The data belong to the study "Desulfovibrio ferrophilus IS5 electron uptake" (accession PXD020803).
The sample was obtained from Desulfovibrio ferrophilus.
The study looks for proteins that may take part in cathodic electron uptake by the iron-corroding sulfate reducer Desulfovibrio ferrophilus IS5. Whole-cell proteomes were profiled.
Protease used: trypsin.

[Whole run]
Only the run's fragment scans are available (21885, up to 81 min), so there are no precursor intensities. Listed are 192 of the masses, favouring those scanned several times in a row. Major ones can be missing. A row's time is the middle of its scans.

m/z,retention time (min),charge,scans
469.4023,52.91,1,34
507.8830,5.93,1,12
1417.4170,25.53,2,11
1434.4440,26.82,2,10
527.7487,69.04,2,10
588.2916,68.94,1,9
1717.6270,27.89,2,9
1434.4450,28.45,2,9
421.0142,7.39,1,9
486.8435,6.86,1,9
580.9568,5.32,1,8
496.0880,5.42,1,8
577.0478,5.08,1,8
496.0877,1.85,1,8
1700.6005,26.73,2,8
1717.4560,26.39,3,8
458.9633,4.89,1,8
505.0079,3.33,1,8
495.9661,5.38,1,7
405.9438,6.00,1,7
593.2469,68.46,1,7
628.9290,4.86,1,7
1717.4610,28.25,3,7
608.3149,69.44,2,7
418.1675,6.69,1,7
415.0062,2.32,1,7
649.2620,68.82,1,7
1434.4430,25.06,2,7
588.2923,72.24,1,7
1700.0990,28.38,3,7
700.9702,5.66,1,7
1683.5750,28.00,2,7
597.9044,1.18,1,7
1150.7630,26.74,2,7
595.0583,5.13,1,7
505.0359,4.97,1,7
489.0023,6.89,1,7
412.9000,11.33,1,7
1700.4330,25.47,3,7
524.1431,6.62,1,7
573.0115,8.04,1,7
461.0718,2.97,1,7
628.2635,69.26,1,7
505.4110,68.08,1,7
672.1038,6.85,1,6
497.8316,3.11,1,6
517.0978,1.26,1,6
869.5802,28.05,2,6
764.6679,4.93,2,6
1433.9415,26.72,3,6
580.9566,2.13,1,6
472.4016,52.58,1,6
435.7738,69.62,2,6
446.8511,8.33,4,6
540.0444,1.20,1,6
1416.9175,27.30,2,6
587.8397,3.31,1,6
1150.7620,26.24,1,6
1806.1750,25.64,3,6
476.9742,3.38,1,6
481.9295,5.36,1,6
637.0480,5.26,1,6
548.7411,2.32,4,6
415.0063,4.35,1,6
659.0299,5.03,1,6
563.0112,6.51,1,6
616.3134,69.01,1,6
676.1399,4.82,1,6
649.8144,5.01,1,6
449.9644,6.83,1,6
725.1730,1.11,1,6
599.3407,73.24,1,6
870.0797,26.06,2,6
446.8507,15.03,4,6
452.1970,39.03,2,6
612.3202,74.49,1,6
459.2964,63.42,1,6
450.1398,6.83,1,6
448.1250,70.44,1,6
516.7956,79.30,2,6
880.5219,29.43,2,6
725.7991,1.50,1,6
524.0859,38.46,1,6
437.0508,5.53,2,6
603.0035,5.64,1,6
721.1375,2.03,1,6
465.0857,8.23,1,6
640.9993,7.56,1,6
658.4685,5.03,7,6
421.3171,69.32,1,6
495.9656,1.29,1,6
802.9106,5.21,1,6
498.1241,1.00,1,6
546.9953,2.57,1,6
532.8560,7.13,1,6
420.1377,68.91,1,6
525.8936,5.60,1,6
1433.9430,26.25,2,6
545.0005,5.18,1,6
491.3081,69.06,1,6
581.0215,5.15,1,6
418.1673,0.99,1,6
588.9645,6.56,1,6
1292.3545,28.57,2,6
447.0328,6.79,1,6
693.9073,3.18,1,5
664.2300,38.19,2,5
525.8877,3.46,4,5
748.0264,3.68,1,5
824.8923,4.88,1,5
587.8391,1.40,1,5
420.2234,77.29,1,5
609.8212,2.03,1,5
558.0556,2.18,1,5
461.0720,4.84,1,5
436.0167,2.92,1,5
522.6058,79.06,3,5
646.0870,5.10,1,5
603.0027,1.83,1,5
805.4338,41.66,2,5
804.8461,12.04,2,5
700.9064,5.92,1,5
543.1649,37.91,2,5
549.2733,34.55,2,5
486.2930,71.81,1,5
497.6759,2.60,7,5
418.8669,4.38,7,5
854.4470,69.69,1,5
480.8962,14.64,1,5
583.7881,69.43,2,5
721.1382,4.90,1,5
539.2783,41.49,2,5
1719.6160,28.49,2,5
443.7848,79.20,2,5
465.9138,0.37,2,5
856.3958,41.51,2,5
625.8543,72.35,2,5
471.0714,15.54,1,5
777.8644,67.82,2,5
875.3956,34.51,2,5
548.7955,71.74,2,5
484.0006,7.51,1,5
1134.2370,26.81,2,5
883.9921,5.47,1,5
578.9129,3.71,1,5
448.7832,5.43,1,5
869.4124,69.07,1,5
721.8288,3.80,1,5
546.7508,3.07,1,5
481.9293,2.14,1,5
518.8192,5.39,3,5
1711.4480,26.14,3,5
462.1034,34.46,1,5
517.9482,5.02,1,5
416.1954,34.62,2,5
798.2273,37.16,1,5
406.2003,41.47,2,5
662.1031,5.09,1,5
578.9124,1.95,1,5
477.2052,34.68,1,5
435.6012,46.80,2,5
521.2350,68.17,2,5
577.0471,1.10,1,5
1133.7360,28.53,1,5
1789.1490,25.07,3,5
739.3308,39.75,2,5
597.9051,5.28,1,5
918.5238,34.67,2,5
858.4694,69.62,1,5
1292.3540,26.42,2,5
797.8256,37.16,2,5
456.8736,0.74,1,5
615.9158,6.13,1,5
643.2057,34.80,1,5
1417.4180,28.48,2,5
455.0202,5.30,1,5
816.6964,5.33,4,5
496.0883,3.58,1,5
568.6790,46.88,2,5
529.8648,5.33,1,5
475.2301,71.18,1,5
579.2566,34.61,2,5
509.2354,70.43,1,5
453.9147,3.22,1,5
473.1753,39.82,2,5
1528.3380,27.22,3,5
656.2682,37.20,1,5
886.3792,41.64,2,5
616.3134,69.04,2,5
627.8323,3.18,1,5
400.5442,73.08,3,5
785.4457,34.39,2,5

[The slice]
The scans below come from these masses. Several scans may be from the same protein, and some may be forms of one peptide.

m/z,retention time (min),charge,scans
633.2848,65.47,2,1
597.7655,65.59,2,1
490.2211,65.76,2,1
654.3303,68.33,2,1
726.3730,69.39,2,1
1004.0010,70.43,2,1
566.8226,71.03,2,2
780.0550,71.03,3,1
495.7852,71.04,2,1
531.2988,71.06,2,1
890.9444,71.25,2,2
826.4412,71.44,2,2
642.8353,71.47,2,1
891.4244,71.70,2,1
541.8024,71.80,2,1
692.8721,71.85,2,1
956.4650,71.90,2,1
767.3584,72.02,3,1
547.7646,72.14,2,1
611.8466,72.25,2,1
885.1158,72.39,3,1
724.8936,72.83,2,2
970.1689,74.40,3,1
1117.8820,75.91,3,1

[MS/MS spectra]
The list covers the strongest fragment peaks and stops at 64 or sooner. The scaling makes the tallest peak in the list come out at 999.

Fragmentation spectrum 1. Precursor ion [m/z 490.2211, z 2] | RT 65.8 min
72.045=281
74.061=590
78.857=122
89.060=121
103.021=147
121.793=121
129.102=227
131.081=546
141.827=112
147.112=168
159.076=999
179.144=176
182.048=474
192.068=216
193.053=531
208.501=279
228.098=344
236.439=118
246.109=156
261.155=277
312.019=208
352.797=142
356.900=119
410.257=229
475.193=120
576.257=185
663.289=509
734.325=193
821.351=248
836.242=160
Candidates:
1. TGSASAEDGGK	0.99
From: Pyruvate:ferredoxin oxidoreductase (DFE_3289, A0A2Z6B3I9)
Marked peaks: 159.076 is b2, 74.061 is a1, 131.081 is a2, 663.289 is y7, 228.098 is b3-H2O, 261.155 is y3, 821.351 is y9, 129.102 is y1-H2O, 734.325 is y8, 576.257 is y6, 147.112 is y1, 246.109 is b3

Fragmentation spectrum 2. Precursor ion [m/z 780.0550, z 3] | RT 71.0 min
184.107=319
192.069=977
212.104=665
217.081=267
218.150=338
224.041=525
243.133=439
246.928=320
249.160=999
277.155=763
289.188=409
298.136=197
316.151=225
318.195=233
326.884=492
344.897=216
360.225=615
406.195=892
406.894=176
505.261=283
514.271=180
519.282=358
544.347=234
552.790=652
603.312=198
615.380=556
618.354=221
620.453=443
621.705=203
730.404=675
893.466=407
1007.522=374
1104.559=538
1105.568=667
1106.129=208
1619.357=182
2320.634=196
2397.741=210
Candidates:
1. YLEIVSEVGDEPNYDAAIAAAK	0.99
From: Thiol peroxidase (tpx, A0A2Z6B1W3)
Marked peaks: 249.160 is a2, 406.195 is b3, 277.155 is b2, 730.404 is y8, 1105.568 is y11 isotope, 212.104 is internal-PN, 552.790 is y11++, 360.225 is y4, 615.380 is y7, 1104.559 is y11, 243.133 is internal-LE, 289.188 is y3, 893.466 is y9, 1007.522 is y10, 519.282 is b4, 218.150 is y2, 184.107 is internal-PN-CO, 217.081 is internal-SE, 544.347 is y6, 316.151 is internal-VSE, 618.354 is b5

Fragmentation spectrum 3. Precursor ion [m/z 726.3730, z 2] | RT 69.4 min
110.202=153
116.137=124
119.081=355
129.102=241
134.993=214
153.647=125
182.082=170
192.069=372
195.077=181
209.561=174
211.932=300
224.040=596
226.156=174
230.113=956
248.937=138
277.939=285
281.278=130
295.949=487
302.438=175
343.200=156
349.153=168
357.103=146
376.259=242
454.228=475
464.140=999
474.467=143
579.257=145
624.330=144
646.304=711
Candidates:
1. TQLEQDLAVKSGY	0.80
2. something unlisted	0.20
From: Pyruvate:ferredoxin oxidoreductase (DFE_3289, A0A2Z6B3I9), if the peptide is right
Marked peaks: 230.113 is b2, 454.228 is y4, 182.082 is y1, 343.200 is b3, 624.330 is y6

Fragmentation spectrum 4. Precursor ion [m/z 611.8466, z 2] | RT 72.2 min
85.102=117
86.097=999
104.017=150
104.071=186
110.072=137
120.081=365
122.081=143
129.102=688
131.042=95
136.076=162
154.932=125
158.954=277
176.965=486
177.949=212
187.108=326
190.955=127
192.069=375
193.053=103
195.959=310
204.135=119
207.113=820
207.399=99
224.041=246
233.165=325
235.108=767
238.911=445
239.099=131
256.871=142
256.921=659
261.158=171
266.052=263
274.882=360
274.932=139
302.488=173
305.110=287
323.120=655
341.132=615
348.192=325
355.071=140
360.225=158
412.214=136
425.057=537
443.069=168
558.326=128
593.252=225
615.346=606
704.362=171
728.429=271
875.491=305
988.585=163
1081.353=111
Candidates:
1. SFIFLGPTGVGK	0.99
From: Chaperone protein ClpB (clpB, A0A2Z6AUP4)
Marked peaks: 86.097 is imm L/I, 207.113 is a2, 235.108 is b2, 129.102 is y1-H2O, 615.346 is y7, 120.081 is imm F, 187.108 is y2-NH3, 348.192 is b3, 875.491 is y9, 728.429 is y8, 988.585 is y10, 360.225 is y4, 558.326 is y6, 204.135 is y2

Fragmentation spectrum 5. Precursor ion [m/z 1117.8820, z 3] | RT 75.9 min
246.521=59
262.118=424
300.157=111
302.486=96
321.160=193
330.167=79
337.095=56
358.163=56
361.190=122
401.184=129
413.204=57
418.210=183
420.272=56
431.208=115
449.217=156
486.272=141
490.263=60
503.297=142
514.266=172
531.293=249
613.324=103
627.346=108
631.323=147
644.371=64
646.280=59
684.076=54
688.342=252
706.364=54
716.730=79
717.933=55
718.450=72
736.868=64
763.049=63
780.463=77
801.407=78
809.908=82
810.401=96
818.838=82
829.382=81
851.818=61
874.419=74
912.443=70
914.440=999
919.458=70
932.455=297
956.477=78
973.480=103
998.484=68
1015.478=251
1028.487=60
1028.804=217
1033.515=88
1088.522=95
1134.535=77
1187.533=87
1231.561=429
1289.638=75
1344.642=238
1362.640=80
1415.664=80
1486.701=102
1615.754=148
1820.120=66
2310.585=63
Candidates:
1. FNVGIIDDVTNTSLEVEAALDTTPEGTVQC[+71.0371]K picked at isotope +1	0.85
2. something unlisted	0.15
From: Pyruvate:ferredoxin oxidoreductase (DFE_3289, A0A2Z6B3I9)
Marked peaks: 914.440 is y8-H2O, 1231.561 is y11-H2O, 262.118 is b2, 932.455 is y8, 688.342 is y6-H2O, 1015.478 is y9-H2O, 531.293 is b5, 1344.642 is y12-H2O, 321.160 is y2, 418.210 is b4, 514.266 is b5-NH3, 449.217 is y3, 1615.754 is y15-H2O, 631.323 is y5-H2O, 503.297 is a5, 401.184 is b4-NH3, 361.190 is b3, 431.208 is y3-H2O, 300.157 is internal-VEA, 627.346 is b6-NH3, 973.480 is b9, 1486.701 is y14-H2O, 1033.515 is y9, 1415.664 is y13-H2O, 1362.640 is y12, 330.167 is internal-SLE, 956.477 is b9-NH3, 1134.535 is y10, 1289.638 is b12, 874.419 is b8, 644.371 is b6, 358.163 is internal-EVE, 706.364 is y6

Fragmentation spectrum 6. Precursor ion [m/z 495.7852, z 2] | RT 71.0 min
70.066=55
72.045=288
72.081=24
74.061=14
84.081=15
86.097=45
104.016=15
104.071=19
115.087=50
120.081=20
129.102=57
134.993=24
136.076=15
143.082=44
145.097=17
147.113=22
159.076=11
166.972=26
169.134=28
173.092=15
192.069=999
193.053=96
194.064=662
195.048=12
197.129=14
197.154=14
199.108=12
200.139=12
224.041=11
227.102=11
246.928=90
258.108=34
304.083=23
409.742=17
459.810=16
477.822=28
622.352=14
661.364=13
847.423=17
Candidates:
1. ATPVGSIAKF	0.25
2. something unlisted	0.75
From: Pyruvate:ferredoxin oxidoreductase (DFE_3289, A0A2Z6B3I9), if the peptide is right
Marked peaks: 70.066 is imm P, 86.097 is imm L/I, 72.081 is imm V, 120.081 is imm F, 145.097 is a2, 409.742 is y8++, 173.092 is b2, 84.081 is imm K-NH3, 622.352 is y6, 74.061 is imm T

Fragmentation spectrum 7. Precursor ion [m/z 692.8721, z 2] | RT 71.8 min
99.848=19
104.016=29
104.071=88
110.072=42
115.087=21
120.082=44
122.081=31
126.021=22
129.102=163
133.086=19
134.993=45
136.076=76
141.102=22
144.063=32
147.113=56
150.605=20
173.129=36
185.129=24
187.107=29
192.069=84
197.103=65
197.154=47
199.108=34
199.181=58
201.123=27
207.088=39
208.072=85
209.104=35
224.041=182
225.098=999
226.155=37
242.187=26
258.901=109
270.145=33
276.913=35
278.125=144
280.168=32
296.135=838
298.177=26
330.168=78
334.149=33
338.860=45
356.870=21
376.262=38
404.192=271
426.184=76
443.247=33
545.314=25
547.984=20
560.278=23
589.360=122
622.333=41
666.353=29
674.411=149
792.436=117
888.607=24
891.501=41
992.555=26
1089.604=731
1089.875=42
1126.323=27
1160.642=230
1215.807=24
Candidates:
1. SHAPTVVAGRYGLG	0.90
From: Pyruvate:ferredoxin oxidoreductase (DFE_3289, A0A2Z6B3I9)
Marked peaks: 225.098 is b2, 296.135 is b3, 1089.604 is y11, 1160.642 is y12, 278.125 is b3-H2O, 792.436 is y8, 136.076 is imm Y, 197.103 is a2, 110.072 is imm H, 891.501 is y9, 622.333 is y6, 207.088 is b2-H2O, 173.129 is internal-TV-CO, 209.104 is internal-HA, 199.108 is internal-PT, 270.145 is internal-APT, 201.123 is internal-TV, 992.555 is y10, 298.177 is internal-PTV

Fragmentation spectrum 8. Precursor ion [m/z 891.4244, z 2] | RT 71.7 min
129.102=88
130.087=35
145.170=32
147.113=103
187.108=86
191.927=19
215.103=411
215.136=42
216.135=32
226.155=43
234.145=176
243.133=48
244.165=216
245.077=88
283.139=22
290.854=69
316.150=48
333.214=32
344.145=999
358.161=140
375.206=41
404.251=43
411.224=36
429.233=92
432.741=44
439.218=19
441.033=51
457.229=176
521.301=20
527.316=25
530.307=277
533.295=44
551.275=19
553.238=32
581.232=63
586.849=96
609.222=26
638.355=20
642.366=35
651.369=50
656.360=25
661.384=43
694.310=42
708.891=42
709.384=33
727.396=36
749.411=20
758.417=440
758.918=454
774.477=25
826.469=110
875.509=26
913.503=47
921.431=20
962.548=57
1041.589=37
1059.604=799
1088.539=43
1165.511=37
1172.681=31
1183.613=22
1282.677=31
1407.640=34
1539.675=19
Candidates:
1. DVNDHINIEDIEMPK	0.99
From: Large ribosomal subunit protein bL25 (rplY, A0A2Z6AW43)
Marked peaks: 215.103 is b2, 244.165 is y2, 147.113 is y1, 129.102 is y1-H2O, 187.108 is a2, 581.232 is b5, 1088.539 is y9, 226.155 is y2-H2O, 694.310 is b6, 375.206 is y3, 1165.511 is b10, 130.087 is y1-NH3, 1407.640 is b12, 553.238 is a5, 1183.613 is y10-H2O

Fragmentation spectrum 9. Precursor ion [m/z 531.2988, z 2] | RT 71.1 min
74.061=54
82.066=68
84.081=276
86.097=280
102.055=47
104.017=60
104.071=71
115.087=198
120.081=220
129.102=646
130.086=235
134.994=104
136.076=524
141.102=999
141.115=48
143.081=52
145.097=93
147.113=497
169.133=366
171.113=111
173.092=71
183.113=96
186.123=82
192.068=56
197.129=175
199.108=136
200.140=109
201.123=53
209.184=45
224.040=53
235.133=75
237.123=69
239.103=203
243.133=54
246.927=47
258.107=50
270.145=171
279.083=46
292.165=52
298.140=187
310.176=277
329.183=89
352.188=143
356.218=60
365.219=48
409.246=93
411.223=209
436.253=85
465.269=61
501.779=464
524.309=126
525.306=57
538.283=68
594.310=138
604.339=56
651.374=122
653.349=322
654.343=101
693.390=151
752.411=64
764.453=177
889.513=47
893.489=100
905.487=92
Candidates:
1. ATPVGSIAKFA	0.65
2. something unlisted	0.35
From: Pyruvate:ferredoxin oxidoreductase (DFE_3289, A0A2Z6B3I9), if the peptide is right
Marked peaks: 86.097 is imm L/I, 310.176 is y6-NH3++, 84.081 is imm K-NH3, 120.081 is imm F, 270.145 is b3, 693.390 is y7, 145.097 is a2, 436.253 is y4, 173.092 is b2, 237.123 is y2, 74.061 is imm T, 365.219 is y3, 889.513 is y9

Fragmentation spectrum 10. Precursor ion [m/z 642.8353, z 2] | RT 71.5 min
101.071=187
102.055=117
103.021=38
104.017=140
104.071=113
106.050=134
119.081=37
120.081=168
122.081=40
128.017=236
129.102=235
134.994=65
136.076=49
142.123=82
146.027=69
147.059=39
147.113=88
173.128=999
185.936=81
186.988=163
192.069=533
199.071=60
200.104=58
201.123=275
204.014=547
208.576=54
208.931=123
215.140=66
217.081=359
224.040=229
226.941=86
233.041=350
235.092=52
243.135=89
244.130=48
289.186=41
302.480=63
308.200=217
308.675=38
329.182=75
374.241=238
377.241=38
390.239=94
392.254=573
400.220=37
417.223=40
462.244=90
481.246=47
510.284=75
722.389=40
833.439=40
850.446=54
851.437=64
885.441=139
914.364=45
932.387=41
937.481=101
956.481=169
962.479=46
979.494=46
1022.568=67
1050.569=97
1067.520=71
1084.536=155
Candidates:
1. SIQAYRAFLES	0.99
From: M18 family aminopeptidase (DFE_1690, A0A2Z6AZ32)
Marked peaks: 173.128 is a2, 217.081 is y2-H2O, 201.123 is b2, 101.071 is imm Q, 956.481 is y8, 120.081 is imm F, 1084.536 is y9, 885.441 is y7, 106.050 is y1, 102.055 is imm E, 937.481 is b8, 1050.569 is b9, 462.244 is internal-AYRA, 329.182 is b3, 1067.520 is y9-NH3, 235.092 is y2, 136.076 is imm Y, 722.389 is y6, 400.220 is b4

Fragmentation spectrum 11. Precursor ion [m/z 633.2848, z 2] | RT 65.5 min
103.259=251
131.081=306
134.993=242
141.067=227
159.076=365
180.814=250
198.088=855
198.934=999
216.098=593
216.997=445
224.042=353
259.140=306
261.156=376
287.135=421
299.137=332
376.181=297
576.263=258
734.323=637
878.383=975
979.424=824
Compared with scan 1, this peptide measures about 286.13 Da heavier. Recurring here: that scan's y3, y6 and y8.
Candidates:
1. ASGATGSASAEDGGK	0.99
From: Pyruvate:ferredoxin oxidoreductase (DFE_3289, A0A2Z6B3I9)
Marked peaks: 878.383 is y10, 198.088 is b3-H2O, 979.424 is y11, 734.323 is y8, 216.098 is b3, 287.135 is b4, 261.156 is y3, 159.076 is b2, 259.140 is a4, 131.081 is a2, 376.181 is y4, 576.263 is y6, 141.067 is b2-H2O

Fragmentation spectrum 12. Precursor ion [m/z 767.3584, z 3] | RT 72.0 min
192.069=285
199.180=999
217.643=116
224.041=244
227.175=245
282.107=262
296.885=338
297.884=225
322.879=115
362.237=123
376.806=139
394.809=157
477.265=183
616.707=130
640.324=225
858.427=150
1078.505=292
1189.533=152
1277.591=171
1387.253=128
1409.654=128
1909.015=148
Candidates:
1. IIGDNTDMYAQGYFAYDSKK	0.90
From: Pyruvate:ferredoxin oxidoreductase (DFE_3289, A0A2Z6B3I9)
Marked peaks: 199.180 is a2, 1078.505 is y9, 227.175 is b2, 640.324 is y5, 477.265 is y4, 1277.591 is y11, 1189.533 is y10-NH3, 858.427 is y7, 362.237 is y3

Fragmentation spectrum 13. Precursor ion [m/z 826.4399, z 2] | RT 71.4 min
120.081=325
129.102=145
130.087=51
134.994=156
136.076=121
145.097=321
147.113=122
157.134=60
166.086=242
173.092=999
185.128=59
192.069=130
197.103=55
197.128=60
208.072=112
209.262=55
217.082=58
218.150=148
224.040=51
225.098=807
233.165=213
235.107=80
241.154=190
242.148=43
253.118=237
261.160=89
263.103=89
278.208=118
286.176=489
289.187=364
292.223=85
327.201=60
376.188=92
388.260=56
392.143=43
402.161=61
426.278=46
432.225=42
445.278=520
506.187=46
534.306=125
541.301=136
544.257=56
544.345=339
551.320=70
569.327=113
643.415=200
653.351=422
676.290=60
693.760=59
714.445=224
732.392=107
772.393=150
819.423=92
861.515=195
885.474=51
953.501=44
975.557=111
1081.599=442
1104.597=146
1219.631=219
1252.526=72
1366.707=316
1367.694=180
Candidates:
1. TAIFDENFAVVGVAAK	0.99
From: Large ribosomal subunit protein bL25 (rplY, A0A2Z6AW43)
Marked peaks: 173.092 is b2, 445.278 is y5, 286.176 is b3, 289.187 is y3, 544.345 is y6, 120.081 is imm F, 145.097 is a2, 1366.707 is y13, 714.445 is y8, 1219.631 is y12, 233.165 is internal-IF-CO, 643.415 is y7, 861.515 is y9, 218.150 is y2, 1104.597 is y11, 129.102 is y1-H2O, 147.113 is y1, 975.557 is y10, 376.188 is internal-IFD, 263.103 is internal-FD, 261.160 is internal-IF, 235.107 is internal-FD-CO, 327.201 is internal-AVVG, 157.134 is internal-AI-CO, 185.128 is internal-AI, 388.260 is y4, 130.087 is y1-NH3, 506.187 is internal-FDEN, 242.148 is internal-VAA, 392.143 is internal-FDE, 432.225 is internal-NFAV

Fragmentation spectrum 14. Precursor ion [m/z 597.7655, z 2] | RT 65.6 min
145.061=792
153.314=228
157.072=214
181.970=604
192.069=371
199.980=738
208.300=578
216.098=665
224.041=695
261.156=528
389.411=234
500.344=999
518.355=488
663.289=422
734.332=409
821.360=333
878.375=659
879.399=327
Relative to scan 11, the neutral mass is about 71.04 Da lighter. Recurring here: scan 11's y3, y8 and y10. Shifted by that mass: that scan's b3 to 145.061 (b2 here), b4 to 216.098 (b3 here).
Candidates:
1. SGATGSASAEDGGK	0.99
From: Pyruvate:ferredoxin oxidoreductase (DFE_3289, A0A2Z6B3I9)
Marked peaks: 145.061 is b2, 216.098 is b3, 878.375 is y10, 261.156 is y3, 663.289 is y7, 734.332 is y8, 821.360 is y9

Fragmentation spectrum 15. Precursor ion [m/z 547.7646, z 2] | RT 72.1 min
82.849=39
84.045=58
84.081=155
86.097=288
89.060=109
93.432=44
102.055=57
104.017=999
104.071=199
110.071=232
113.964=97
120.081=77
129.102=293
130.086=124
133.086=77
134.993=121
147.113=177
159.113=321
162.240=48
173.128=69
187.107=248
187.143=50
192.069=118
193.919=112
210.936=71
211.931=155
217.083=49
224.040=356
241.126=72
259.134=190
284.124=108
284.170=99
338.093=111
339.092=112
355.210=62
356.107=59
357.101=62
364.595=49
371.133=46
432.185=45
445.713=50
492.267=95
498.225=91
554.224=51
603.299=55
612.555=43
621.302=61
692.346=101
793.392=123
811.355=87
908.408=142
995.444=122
Candidates:
1. VSDTAEHAHK	0.99
From: Pyruvate:ferredoxin oxidoreductase (DFE_3289, A0A2Z6B3I9)
Marked peaks: 159.113 is a2, 129.102 is y1-H2O, 187.107 is b2, 110.071 is imm H, 147.113 is y1, 84.081 is imm K-NH3, 908.408 is y8, 130.086 is y1-NH3, 793.392 is y7, 995.444 is y9, 284.124 is b3-H2O, 692.346 is y6, 284.170 is y2, 492.267 is y4, 498.225 is y9++, 811.355 is b8, 355.210 is y3, 621.302 is y5, 84.045 is imm E-H2O, 102.055 is imm E, 603.299 is y5-H2O, 445.713 is y8-H2O++

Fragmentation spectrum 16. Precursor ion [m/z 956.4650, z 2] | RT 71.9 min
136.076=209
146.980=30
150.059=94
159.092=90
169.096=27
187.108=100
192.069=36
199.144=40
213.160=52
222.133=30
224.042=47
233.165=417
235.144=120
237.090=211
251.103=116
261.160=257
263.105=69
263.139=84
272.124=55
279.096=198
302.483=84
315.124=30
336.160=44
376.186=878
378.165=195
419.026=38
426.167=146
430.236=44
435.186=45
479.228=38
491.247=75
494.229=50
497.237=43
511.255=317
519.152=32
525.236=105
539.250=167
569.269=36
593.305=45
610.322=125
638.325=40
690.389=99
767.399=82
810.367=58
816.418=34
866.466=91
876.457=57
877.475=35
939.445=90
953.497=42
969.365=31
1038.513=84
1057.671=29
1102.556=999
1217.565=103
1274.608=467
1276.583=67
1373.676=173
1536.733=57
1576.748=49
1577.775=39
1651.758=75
Candidates:
1. LFDYVGDPEADRVVVSM	0.99
From: Pyruvate:ferredoxin oxidoreductase (DFE_3289, A0A2Z6B3I9)
Marked peaks: 1102.556 is y10, 376.186 is b3, 1274.608 is y12, 233.165 is a2, 511.255 is a4, 261.160 is b2, 237.090 is y2, 136.076 is imm Y, 279.096 is internal-DY, 378.165 is internal-DYV, 1373.676 is y13, 539.250 is b4, 426.167 is internal-FDY, 610.322 is a5, 235.144 is internal-YV-CO, 251.103 is internal-DY-CO, 525.236 is internal-FDYV, 1217.565 is y11, 187.108 is internal-VS, 690.389 is y6, 150.059 is y1, 263.139 is internal-YV, 1651.758 is y15, 263.105 is internal-FD, 810.367 is b7, 1536.733 is y14, 876.457 is y8, 272.124 is internal-VGD, 1576.748 is b14, 435.186 is internal-DYVG, 336.160 is y3, 638.325 is b5, 199.144 is internal-VV, 569.269 is internal-PEADR, 169.096 is internal-VS-H2O

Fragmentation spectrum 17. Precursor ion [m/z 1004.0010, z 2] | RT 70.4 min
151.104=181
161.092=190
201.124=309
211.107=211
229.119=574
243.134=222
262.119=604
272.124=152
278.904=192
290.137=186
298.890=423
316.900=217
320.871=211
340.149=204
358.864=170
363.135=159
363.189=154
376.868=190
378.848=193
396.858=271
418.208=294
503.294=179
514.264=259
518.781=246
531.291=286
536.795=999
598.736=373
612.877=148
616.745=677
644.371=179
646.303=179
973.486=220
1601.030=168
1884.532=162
Candidates:
1. FNVGIIDDVTNTSLEVEAA	0.90
From: Pyruvate:ferredoxin oxidoreductase (DFE_3289, A0A2Z6B3I9)
Marked peaks: 262.119 is b2, 418.208 is b4, 531.291 is b5, 514.264 is b5-NH3, 973.486 is b9, 161.092 is y2, 290.137 is y3, 503.294 is a5, 644.371 is b6, 272.124 is y3-H2O

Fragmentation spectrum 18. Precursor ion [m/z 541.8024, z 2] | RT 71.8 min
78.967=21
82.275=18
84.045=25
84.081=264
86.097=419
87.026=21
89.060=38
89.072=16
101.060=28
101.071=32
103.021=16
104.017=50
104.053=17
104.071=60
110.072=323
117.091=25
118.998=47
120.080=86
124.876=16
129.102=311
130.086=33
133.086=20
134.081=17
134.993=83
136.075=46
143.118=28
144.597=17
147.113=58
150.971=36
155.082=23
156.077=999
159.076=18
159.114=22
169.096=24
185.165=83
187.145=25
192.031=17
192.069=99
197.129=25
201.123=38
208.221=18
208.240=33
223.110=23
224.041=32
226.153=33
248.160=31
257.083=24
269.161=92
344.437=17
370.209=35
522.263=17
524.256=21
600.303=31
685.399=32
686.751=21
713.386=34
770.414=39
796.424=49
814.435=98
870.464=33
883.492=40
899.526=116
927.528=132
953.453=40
Candidates:
1. ADRSGIITLH	0.40
2. something unlisted	0.60
From: Thiol peroxidase (tpx, A0A2Z6B1W3), if the peptide is right
Marked peaks: 156.077 is y1, 86.097 is imm L/I, 110.072 is imm H, 927.528 is b9, 899.526 is a9, 814.435 is b8, 269.161 is y2, 796.424 is b8-H2O, 370.209 is y3, 713.386 is b7, 685.399 is a7, 600.303 is b6, 159.076 is a2

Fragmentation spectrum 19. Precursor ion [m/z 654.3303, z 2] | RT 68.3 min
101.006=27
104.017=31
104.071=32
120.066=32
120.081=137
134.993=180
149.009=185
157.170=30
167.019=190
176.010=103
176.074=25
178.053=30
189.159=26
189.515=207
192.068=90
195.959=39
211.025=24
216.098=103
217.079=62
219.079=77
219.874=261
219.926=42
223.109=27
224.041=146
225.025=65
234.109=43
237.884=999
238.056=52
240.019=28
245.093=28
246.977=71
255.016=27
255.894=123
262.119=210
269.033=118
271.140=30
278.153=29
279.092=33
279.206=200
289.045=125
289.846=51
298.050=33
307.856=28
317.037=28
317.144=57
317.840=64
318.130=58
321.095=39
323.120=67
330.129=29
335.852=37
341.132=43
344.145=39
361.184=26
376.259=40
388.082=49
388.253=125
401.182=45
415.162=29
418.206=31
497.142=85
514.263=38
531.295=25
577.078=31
Relative to scan 17, this peptide measures about 699.34 Da lighter. The peaks in common include that scan's b2, b4 and b5.
Candidates:
1. FNVGIIDDVTNT	0.99
From: Pyruvate:ferredoxin oxidoreductase (DFE_3289, A0A2Z6B3I9)
Marked peaks: 262.119 is b2, 120.081 is imm F, 216.098 is y2-H2O, 217.079 is y2-NH3, 318.130 is y3-NH3, 317.144 is y3-H2O, 401.182 is b4-NH3, 234.109 is y2, 514.263 is b5-NH3, 120.066 is y1, 418.206 is b4, 245.093 is b2-NH3, 361.184 is b3, 531.295 is b5

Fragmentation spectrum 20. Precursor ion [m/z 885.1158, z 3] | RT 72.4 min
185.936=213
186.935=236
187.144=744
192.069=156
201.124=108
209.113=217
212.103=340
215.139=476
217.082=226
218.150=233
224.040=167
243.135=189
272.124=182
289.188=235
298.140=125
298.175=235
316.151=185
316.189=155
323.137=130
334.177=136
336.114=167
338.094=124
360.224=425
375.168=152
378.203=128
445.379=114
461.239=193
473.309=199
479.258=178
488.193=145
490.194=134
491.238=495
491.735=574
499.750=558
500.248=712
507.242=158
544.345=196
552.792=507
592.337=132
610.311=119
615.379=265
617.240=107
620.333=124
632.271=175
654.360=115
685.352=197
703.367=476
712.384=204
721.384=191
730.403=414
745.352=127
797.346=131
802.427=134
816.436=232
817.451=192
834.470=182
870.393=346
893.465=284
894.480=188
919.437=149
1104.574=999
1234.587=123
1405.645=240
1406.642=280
Compared with scan 2, this peptide measures about 315.18 Da heavier. Recurring here: scan 2's y3, y4, y6, y7, y8, y9, y11 and y11++. Moved by the same mass: that scan's b2 to 592.337 (b5 here), b3 to 721.384 (b6 here), b4 to 834.470 (b7 here).
Candidates:
1. TITYLEIVSEVGDEPNYDAAIAAAK	0.99
From: Thiol peroxidase (tpx, A0A2Z6B1W3)
Marked peaks: 1104.574 is y11, 187.144 is a2, 552.792 is y11++, 703.367 is b6-H2O, 215.139 is b2, 360.224 is y4, 730.403 is y8, 212.103 is internal-PN, 893.465 is y9, 1406.642 is y14 isotope, 615.379 is y7, 1405.645 is y14, 298.175 is b3-H2O, 289.188 is y3, 218.150 is y2, 816.436 is b7-H2O, 217.082 is internal-SE, 473.309 is y5, 544.345 is y6, 461.239 is b4-H2O, 721.384 is b6, 243.135 is internal-LE, 316.151 is internal-VSE, 272.124 is internal-VGD, 834.470 is b7, 479.258 is b4, 632.271 is internal-PNYDAA, 507.242 is internal-TYLE, 316.189 is b3, 375.168 is internal-PNY, 490.194 is internal-PNYD, 592.337 is b5, 378.203 is internal-ITY, 298.140 is internal-VSE-H2O, 201.124 is y2-NH3

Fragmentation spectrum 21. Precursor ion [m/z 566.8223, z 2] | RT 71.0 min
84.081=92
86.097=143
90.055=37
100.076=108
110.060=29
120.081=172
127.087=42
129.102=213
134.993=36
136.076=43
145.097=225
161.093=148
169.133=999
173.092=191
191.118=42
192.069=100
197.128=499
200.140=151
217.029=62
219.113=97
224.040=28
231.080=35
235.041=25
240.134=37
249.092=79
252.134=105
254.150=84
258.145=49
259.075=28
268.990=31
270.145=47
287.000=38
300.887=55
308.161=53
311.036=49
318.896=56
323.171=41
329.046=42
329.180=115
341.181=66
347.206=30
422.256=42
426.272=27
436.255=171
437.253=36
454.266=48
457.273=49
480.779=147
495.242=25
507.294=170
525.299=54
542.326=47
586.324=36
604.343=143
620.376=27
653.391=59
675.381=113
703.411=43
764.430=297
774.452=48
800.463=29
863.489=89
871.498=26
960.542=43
Candidates:
1. ATPVGSIAKFAA	0.99
From: Pyruvate:ferredoxin oxidoreductase (DFE_3289, A0A2Z6B3I9)
Marked peaks: 764.430 is y8, 145.097 is a2, 173.092 is b2, 120.081 is imm F, 436.255 is y4, 507.294 is y5, 161.093 is y2, 480.779 is y10++, 86.097 is imm L/I, 329.180 is internal-GSIA, 252.134 is b3-H2O, 84.081 is imm K-NH3, 863.489 is y9, 254.150 is internal-PVG, 341.181 is internal-PVGS, 308.161 is y3, 258.145 is internal-GSI, 454.266 is internal-PVGSI, 270.145 is b3, 960.542 is y10, 240.134 is internal-GSI-H2O, 90.055 is y1, 347.206 is internal-AKF, 620.376 is y6

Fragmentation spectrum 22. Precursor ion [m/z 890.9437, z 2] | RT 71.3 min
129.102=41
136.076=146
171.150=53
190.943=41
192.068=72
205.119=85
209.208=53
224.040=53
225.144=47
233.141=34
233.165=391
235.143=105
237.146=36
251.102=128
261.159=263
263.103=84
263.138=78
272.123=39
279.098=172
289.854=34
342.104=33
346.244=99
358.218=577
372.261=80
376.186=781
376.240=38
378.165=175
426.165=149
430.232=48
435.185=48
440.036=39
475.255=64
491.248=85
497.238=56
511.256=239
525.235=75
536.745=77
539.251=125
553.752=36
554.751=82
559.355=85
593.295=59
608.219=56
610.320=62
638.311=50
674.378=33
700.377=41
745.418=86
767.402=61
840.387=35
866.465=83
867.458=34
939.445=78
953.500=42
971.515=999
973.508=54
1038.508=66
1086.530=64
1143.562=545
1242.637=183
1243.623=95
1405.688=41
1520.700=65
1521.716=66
Relative to scan 16, the neutral mass is about 131.04 Da lighter. Recurring here: that scan's b2, b3, b4 and b5. Moved by the same mass: that scan's y3 to 205.119 (y2 here), y6 to 559.355 (y5 here), y8 to 745.418 (y7 here), y10 to 971.515 (y9 here), y11 to 1086.530 (y10 here).
Candidates:
1. LFDYVGDPEADRVVVS	0.99
From: Pyruvate:ferredoxin oxidoreductase (DFE_3289, A0A2Z6B3I9)
Marked peaks: 971.515 is y9, 376.186 is b3, 1143.562 is y11, 233.165 is a2, 261.159 is b2, 511.256 is a4, 1242.637 is y12, 378.165 is internal-DYV, 279.098 is internal-DY, 426.165 is internal-FDY, 136.076 is imm Y, 251.102 is internal-DY-CO, 539.251 is b4, 235.143 is internal-YV-CO, 745.418 is y7, 559.355 is y5, 205.119 is y2, 263.103 is internal-FD, 263.138 is internal-YV, 525.235 is internal-FDYV, 1521.716 is y14 isotope, 1520.700 is y14, 1086.530 is y10, 610.320 is a5, 638.311 is b5, 435.185 is internal-DYVG, 953.500 is y9-H2O, 1405.688 is y13, 272.123 is internal-VGD, 674.378 is y6

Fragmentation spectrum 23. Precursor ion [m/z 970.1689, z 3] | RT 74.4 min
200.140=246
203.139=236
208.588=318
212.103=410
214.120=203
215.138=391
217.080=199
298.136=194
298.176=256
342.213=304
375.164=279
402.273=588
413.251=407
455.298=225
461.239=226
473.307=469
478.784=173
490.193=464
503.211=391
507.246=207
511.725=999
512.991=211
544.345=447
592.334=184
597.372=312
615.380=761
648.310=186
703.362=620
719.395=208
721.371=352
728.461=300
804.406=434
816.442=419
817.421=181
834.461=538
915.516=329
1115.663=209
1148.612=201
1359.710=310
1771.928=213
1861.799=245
Against scan 20, the neutral mass is about 255.16 Da heavier. Recurring here: scan 20's b2, b5, b6 and b7. Moved by the same mass: that scan's y2 to 473.307 (y5 here), y3 to 544.345 (y6 here), y4 to 615.380 (y7 here), y5 to 728.461 (y8 here), y9 to 1148.612 (y12 here).
Candidates:
1. TITYLEIVSEVGDEPNYDAAIAAAKAAL	0.90
From: Thiol peroxidase (tpx, A0A2Z6B1W3)
Marked peaks: 615.380 is y7, 703.362 is b6-H2O, 402.273 is y4, 834.461 is b7, 473.307 is y5, 490.193 is internal-PNYD, 544.345 is y6, 816.442 is b7-H2O, 212.103 is internal-PN, 215.138 is b2, 721.371 is b6, 915.516 is b8-H2O, 1359.710 is y14, 342.213 is internal-AAAK, 728.461 is y8, 375.164 is internal-PNY, 298.176 is b3-H2O, 200.140 is internal-AK, 203.139 is y2, 461.239 is b4-H2O, 507.246 is internal-TYLE, 214.120 is internal-AAA, 1148.612 is y12, 217.080 is internal-SE, 592.334 is b5

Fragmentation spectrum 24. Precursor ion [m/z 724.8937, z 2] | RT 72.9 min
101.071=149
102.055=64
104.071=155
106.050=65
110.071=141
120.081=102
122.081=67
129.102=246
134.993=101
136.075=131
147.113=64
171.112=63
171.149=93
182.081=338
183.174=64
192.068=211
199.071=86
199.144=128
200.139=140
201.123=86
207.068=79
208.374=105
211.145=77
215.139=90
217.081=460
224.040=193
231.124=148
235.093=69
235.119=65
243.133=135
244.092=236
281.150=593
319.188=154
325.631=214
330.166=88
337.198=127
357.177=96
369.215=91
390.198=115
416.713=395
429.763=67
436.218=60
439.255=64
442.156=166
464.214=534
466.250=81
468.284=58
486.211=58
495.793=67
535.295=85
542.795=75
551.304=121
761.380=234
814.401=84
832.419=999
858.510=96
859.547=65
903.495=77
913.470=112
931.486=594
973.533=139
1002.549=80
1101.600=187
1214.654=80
Candidates:
1. AKHPTPLLDQLES	0.99
From: Sulfite reductase, dissimilatory-type alpha subunit (DFE_3070, A0A2Z6B2Z2)
Marked peaks: 217.081 is y2-H2O, 1101.600 is b10, 319.188 is b3-H2O, 101.071 is imm Q, 110.071 is imm H, 200.139 is b2, 973.533 is b9, 337.198 is b3, 551.304 is b10++, 858.510 is b8, 330.166 is y3-H2O, 535.295 is b5, 542.795 is b10-NH3++, 235.093 is y2, 429.763 is b8++, 106.050 is y1, 102.055 is imm E

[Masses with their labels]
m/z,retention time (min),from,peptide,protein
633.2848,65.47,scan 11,ASGATGSASAEDGGK,Pyruvate:ferredoxin oxidoreductase (A0A2Z6B3I9)
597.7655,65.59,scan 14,SGATGSASAEDGGK,Pyruvate:ferredoxin oxidoreductase (A0A2Z6B3I9)
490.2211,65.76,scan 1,TGSASAEDGGK,Pyruvate:ferredoxin oxidoreductase (A0A2Z6B3I9)
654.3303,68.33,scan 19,FNVGIIDDVTNT,Pyruvate:ferredoxin oxidoreductase (A0A2Z6B3I9)
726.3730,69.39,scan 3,TQLEQDLAVKSGY (uncertain),"Pyruvate:ferredoxin oxidoreductase (A0A2Z6B3I9), if the peptide is right"
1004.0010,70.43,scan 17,FNVGIIDDVTNTSLEVEAA,Pyruvate:ferredoxin oxidoreductase (A0A2Z6B3I9)
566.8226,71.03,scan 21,ATPVGSIAKFAA,Pyruvate:ferredoxin oxidoreductase (A0A2Z6B3I9)
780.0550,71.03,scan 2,YLEIVSEVGDEPNYDAAIAAAK,tpx
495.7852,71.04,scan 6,ATPVGSIAKF (only a guess),"Pyruvate:ferredoxin oxidoreductase (A0A2Z6B3I9), if the peptide is right"
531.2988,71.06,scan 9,ATPVGSIAKFA (uncertain),"Pyruvate:ferredoxin oxidoreductase (A0A2Z6B3I9), if the peptide is right"
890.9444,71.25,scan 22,LFDYVGDPEADRVVVS,Pyruvate:ferredoxin oxidoreductase (A0A2Z6B3I9)
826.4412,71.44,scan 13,TAIFDENFAVVGVAAK,rplY
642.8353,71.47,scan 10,SIQAYRAFLES,M18 family aminopeptidase (A0A2Z6AZ32)
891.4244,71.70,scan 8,DVNDHINIEDIEMPK,rplY
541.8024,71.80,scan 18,ADRSGIITLH (only a guess),"tpx, if the peptide is right"
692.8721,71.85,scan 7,SHAPTVVAGRYGLG,Pyruvate:ferredoxin oxidoreductase (A0A2Z6B3I9)
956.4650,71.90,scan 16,LFDYVGDPEADRVVVSM,Pyruvate:ferredoxin oxidoreductase (A0A2Z6B3I9)
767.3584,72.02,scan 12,IIGDNTDMYAQGYFAYDSKK,Pyruvate:ferredoxin oxidoreductase (A0A2Z6B3I9)
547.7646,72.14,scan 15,VSDTAEHAHK,Pyruvate:ferredoxin oxidoreductase (A0A2Z6B3I9)
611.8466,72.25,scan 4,SFIFLGPTGVGK,clpB
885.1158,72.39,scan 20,TITYLEIVSEVGDEPNYDAAIAAAK,tpx
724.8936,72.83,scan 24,AKHPTPLLDQLES,"Sulfite reductase, dissimilatory-type alpha subunit (A0A2Z6B2Z2)"
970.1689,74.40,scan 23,TITYLEIVSEVGDEPNYDAAIAAAKAAL,tpx
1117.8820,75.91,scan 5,FNVGIIDDVTNTSLEVEAALDTTPEGTVQC[+71.0371]K picked at isotope +1,Pyruvate:ferredoxin oxidoreductase (A0A2Z6B3I9)

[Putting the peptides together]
- Scans 1, 5, 7, 11, 12, 14, 15, 16, 17, 19, 21 and 22: 12 peptides of Pyruvate:ferredoxin oxidoreductase (DFE_3289, A0A2Z6B3I9). These scans cover residues 260-276, 352-365, 390-420, 439-458, 1006-1017, 1179-1193 and 1196-1205 of its 1217 residues. Scans 3, 6 and 9 may belong here too.
- Scans 2, 20 and 23: 3 peptides of Thiol peroxidase (tpx, A0A2Z6B1W3). These scans cover residues 144-171 of its 171 residues. Scan 18 may belong here too.
- Scans 8 and 13: 2 peptides of Large ribosomal subunit protein bL25 (rplY, A0A2Z6AW43). These scans cover residues 151-165 and 168-183 of its 205 residues.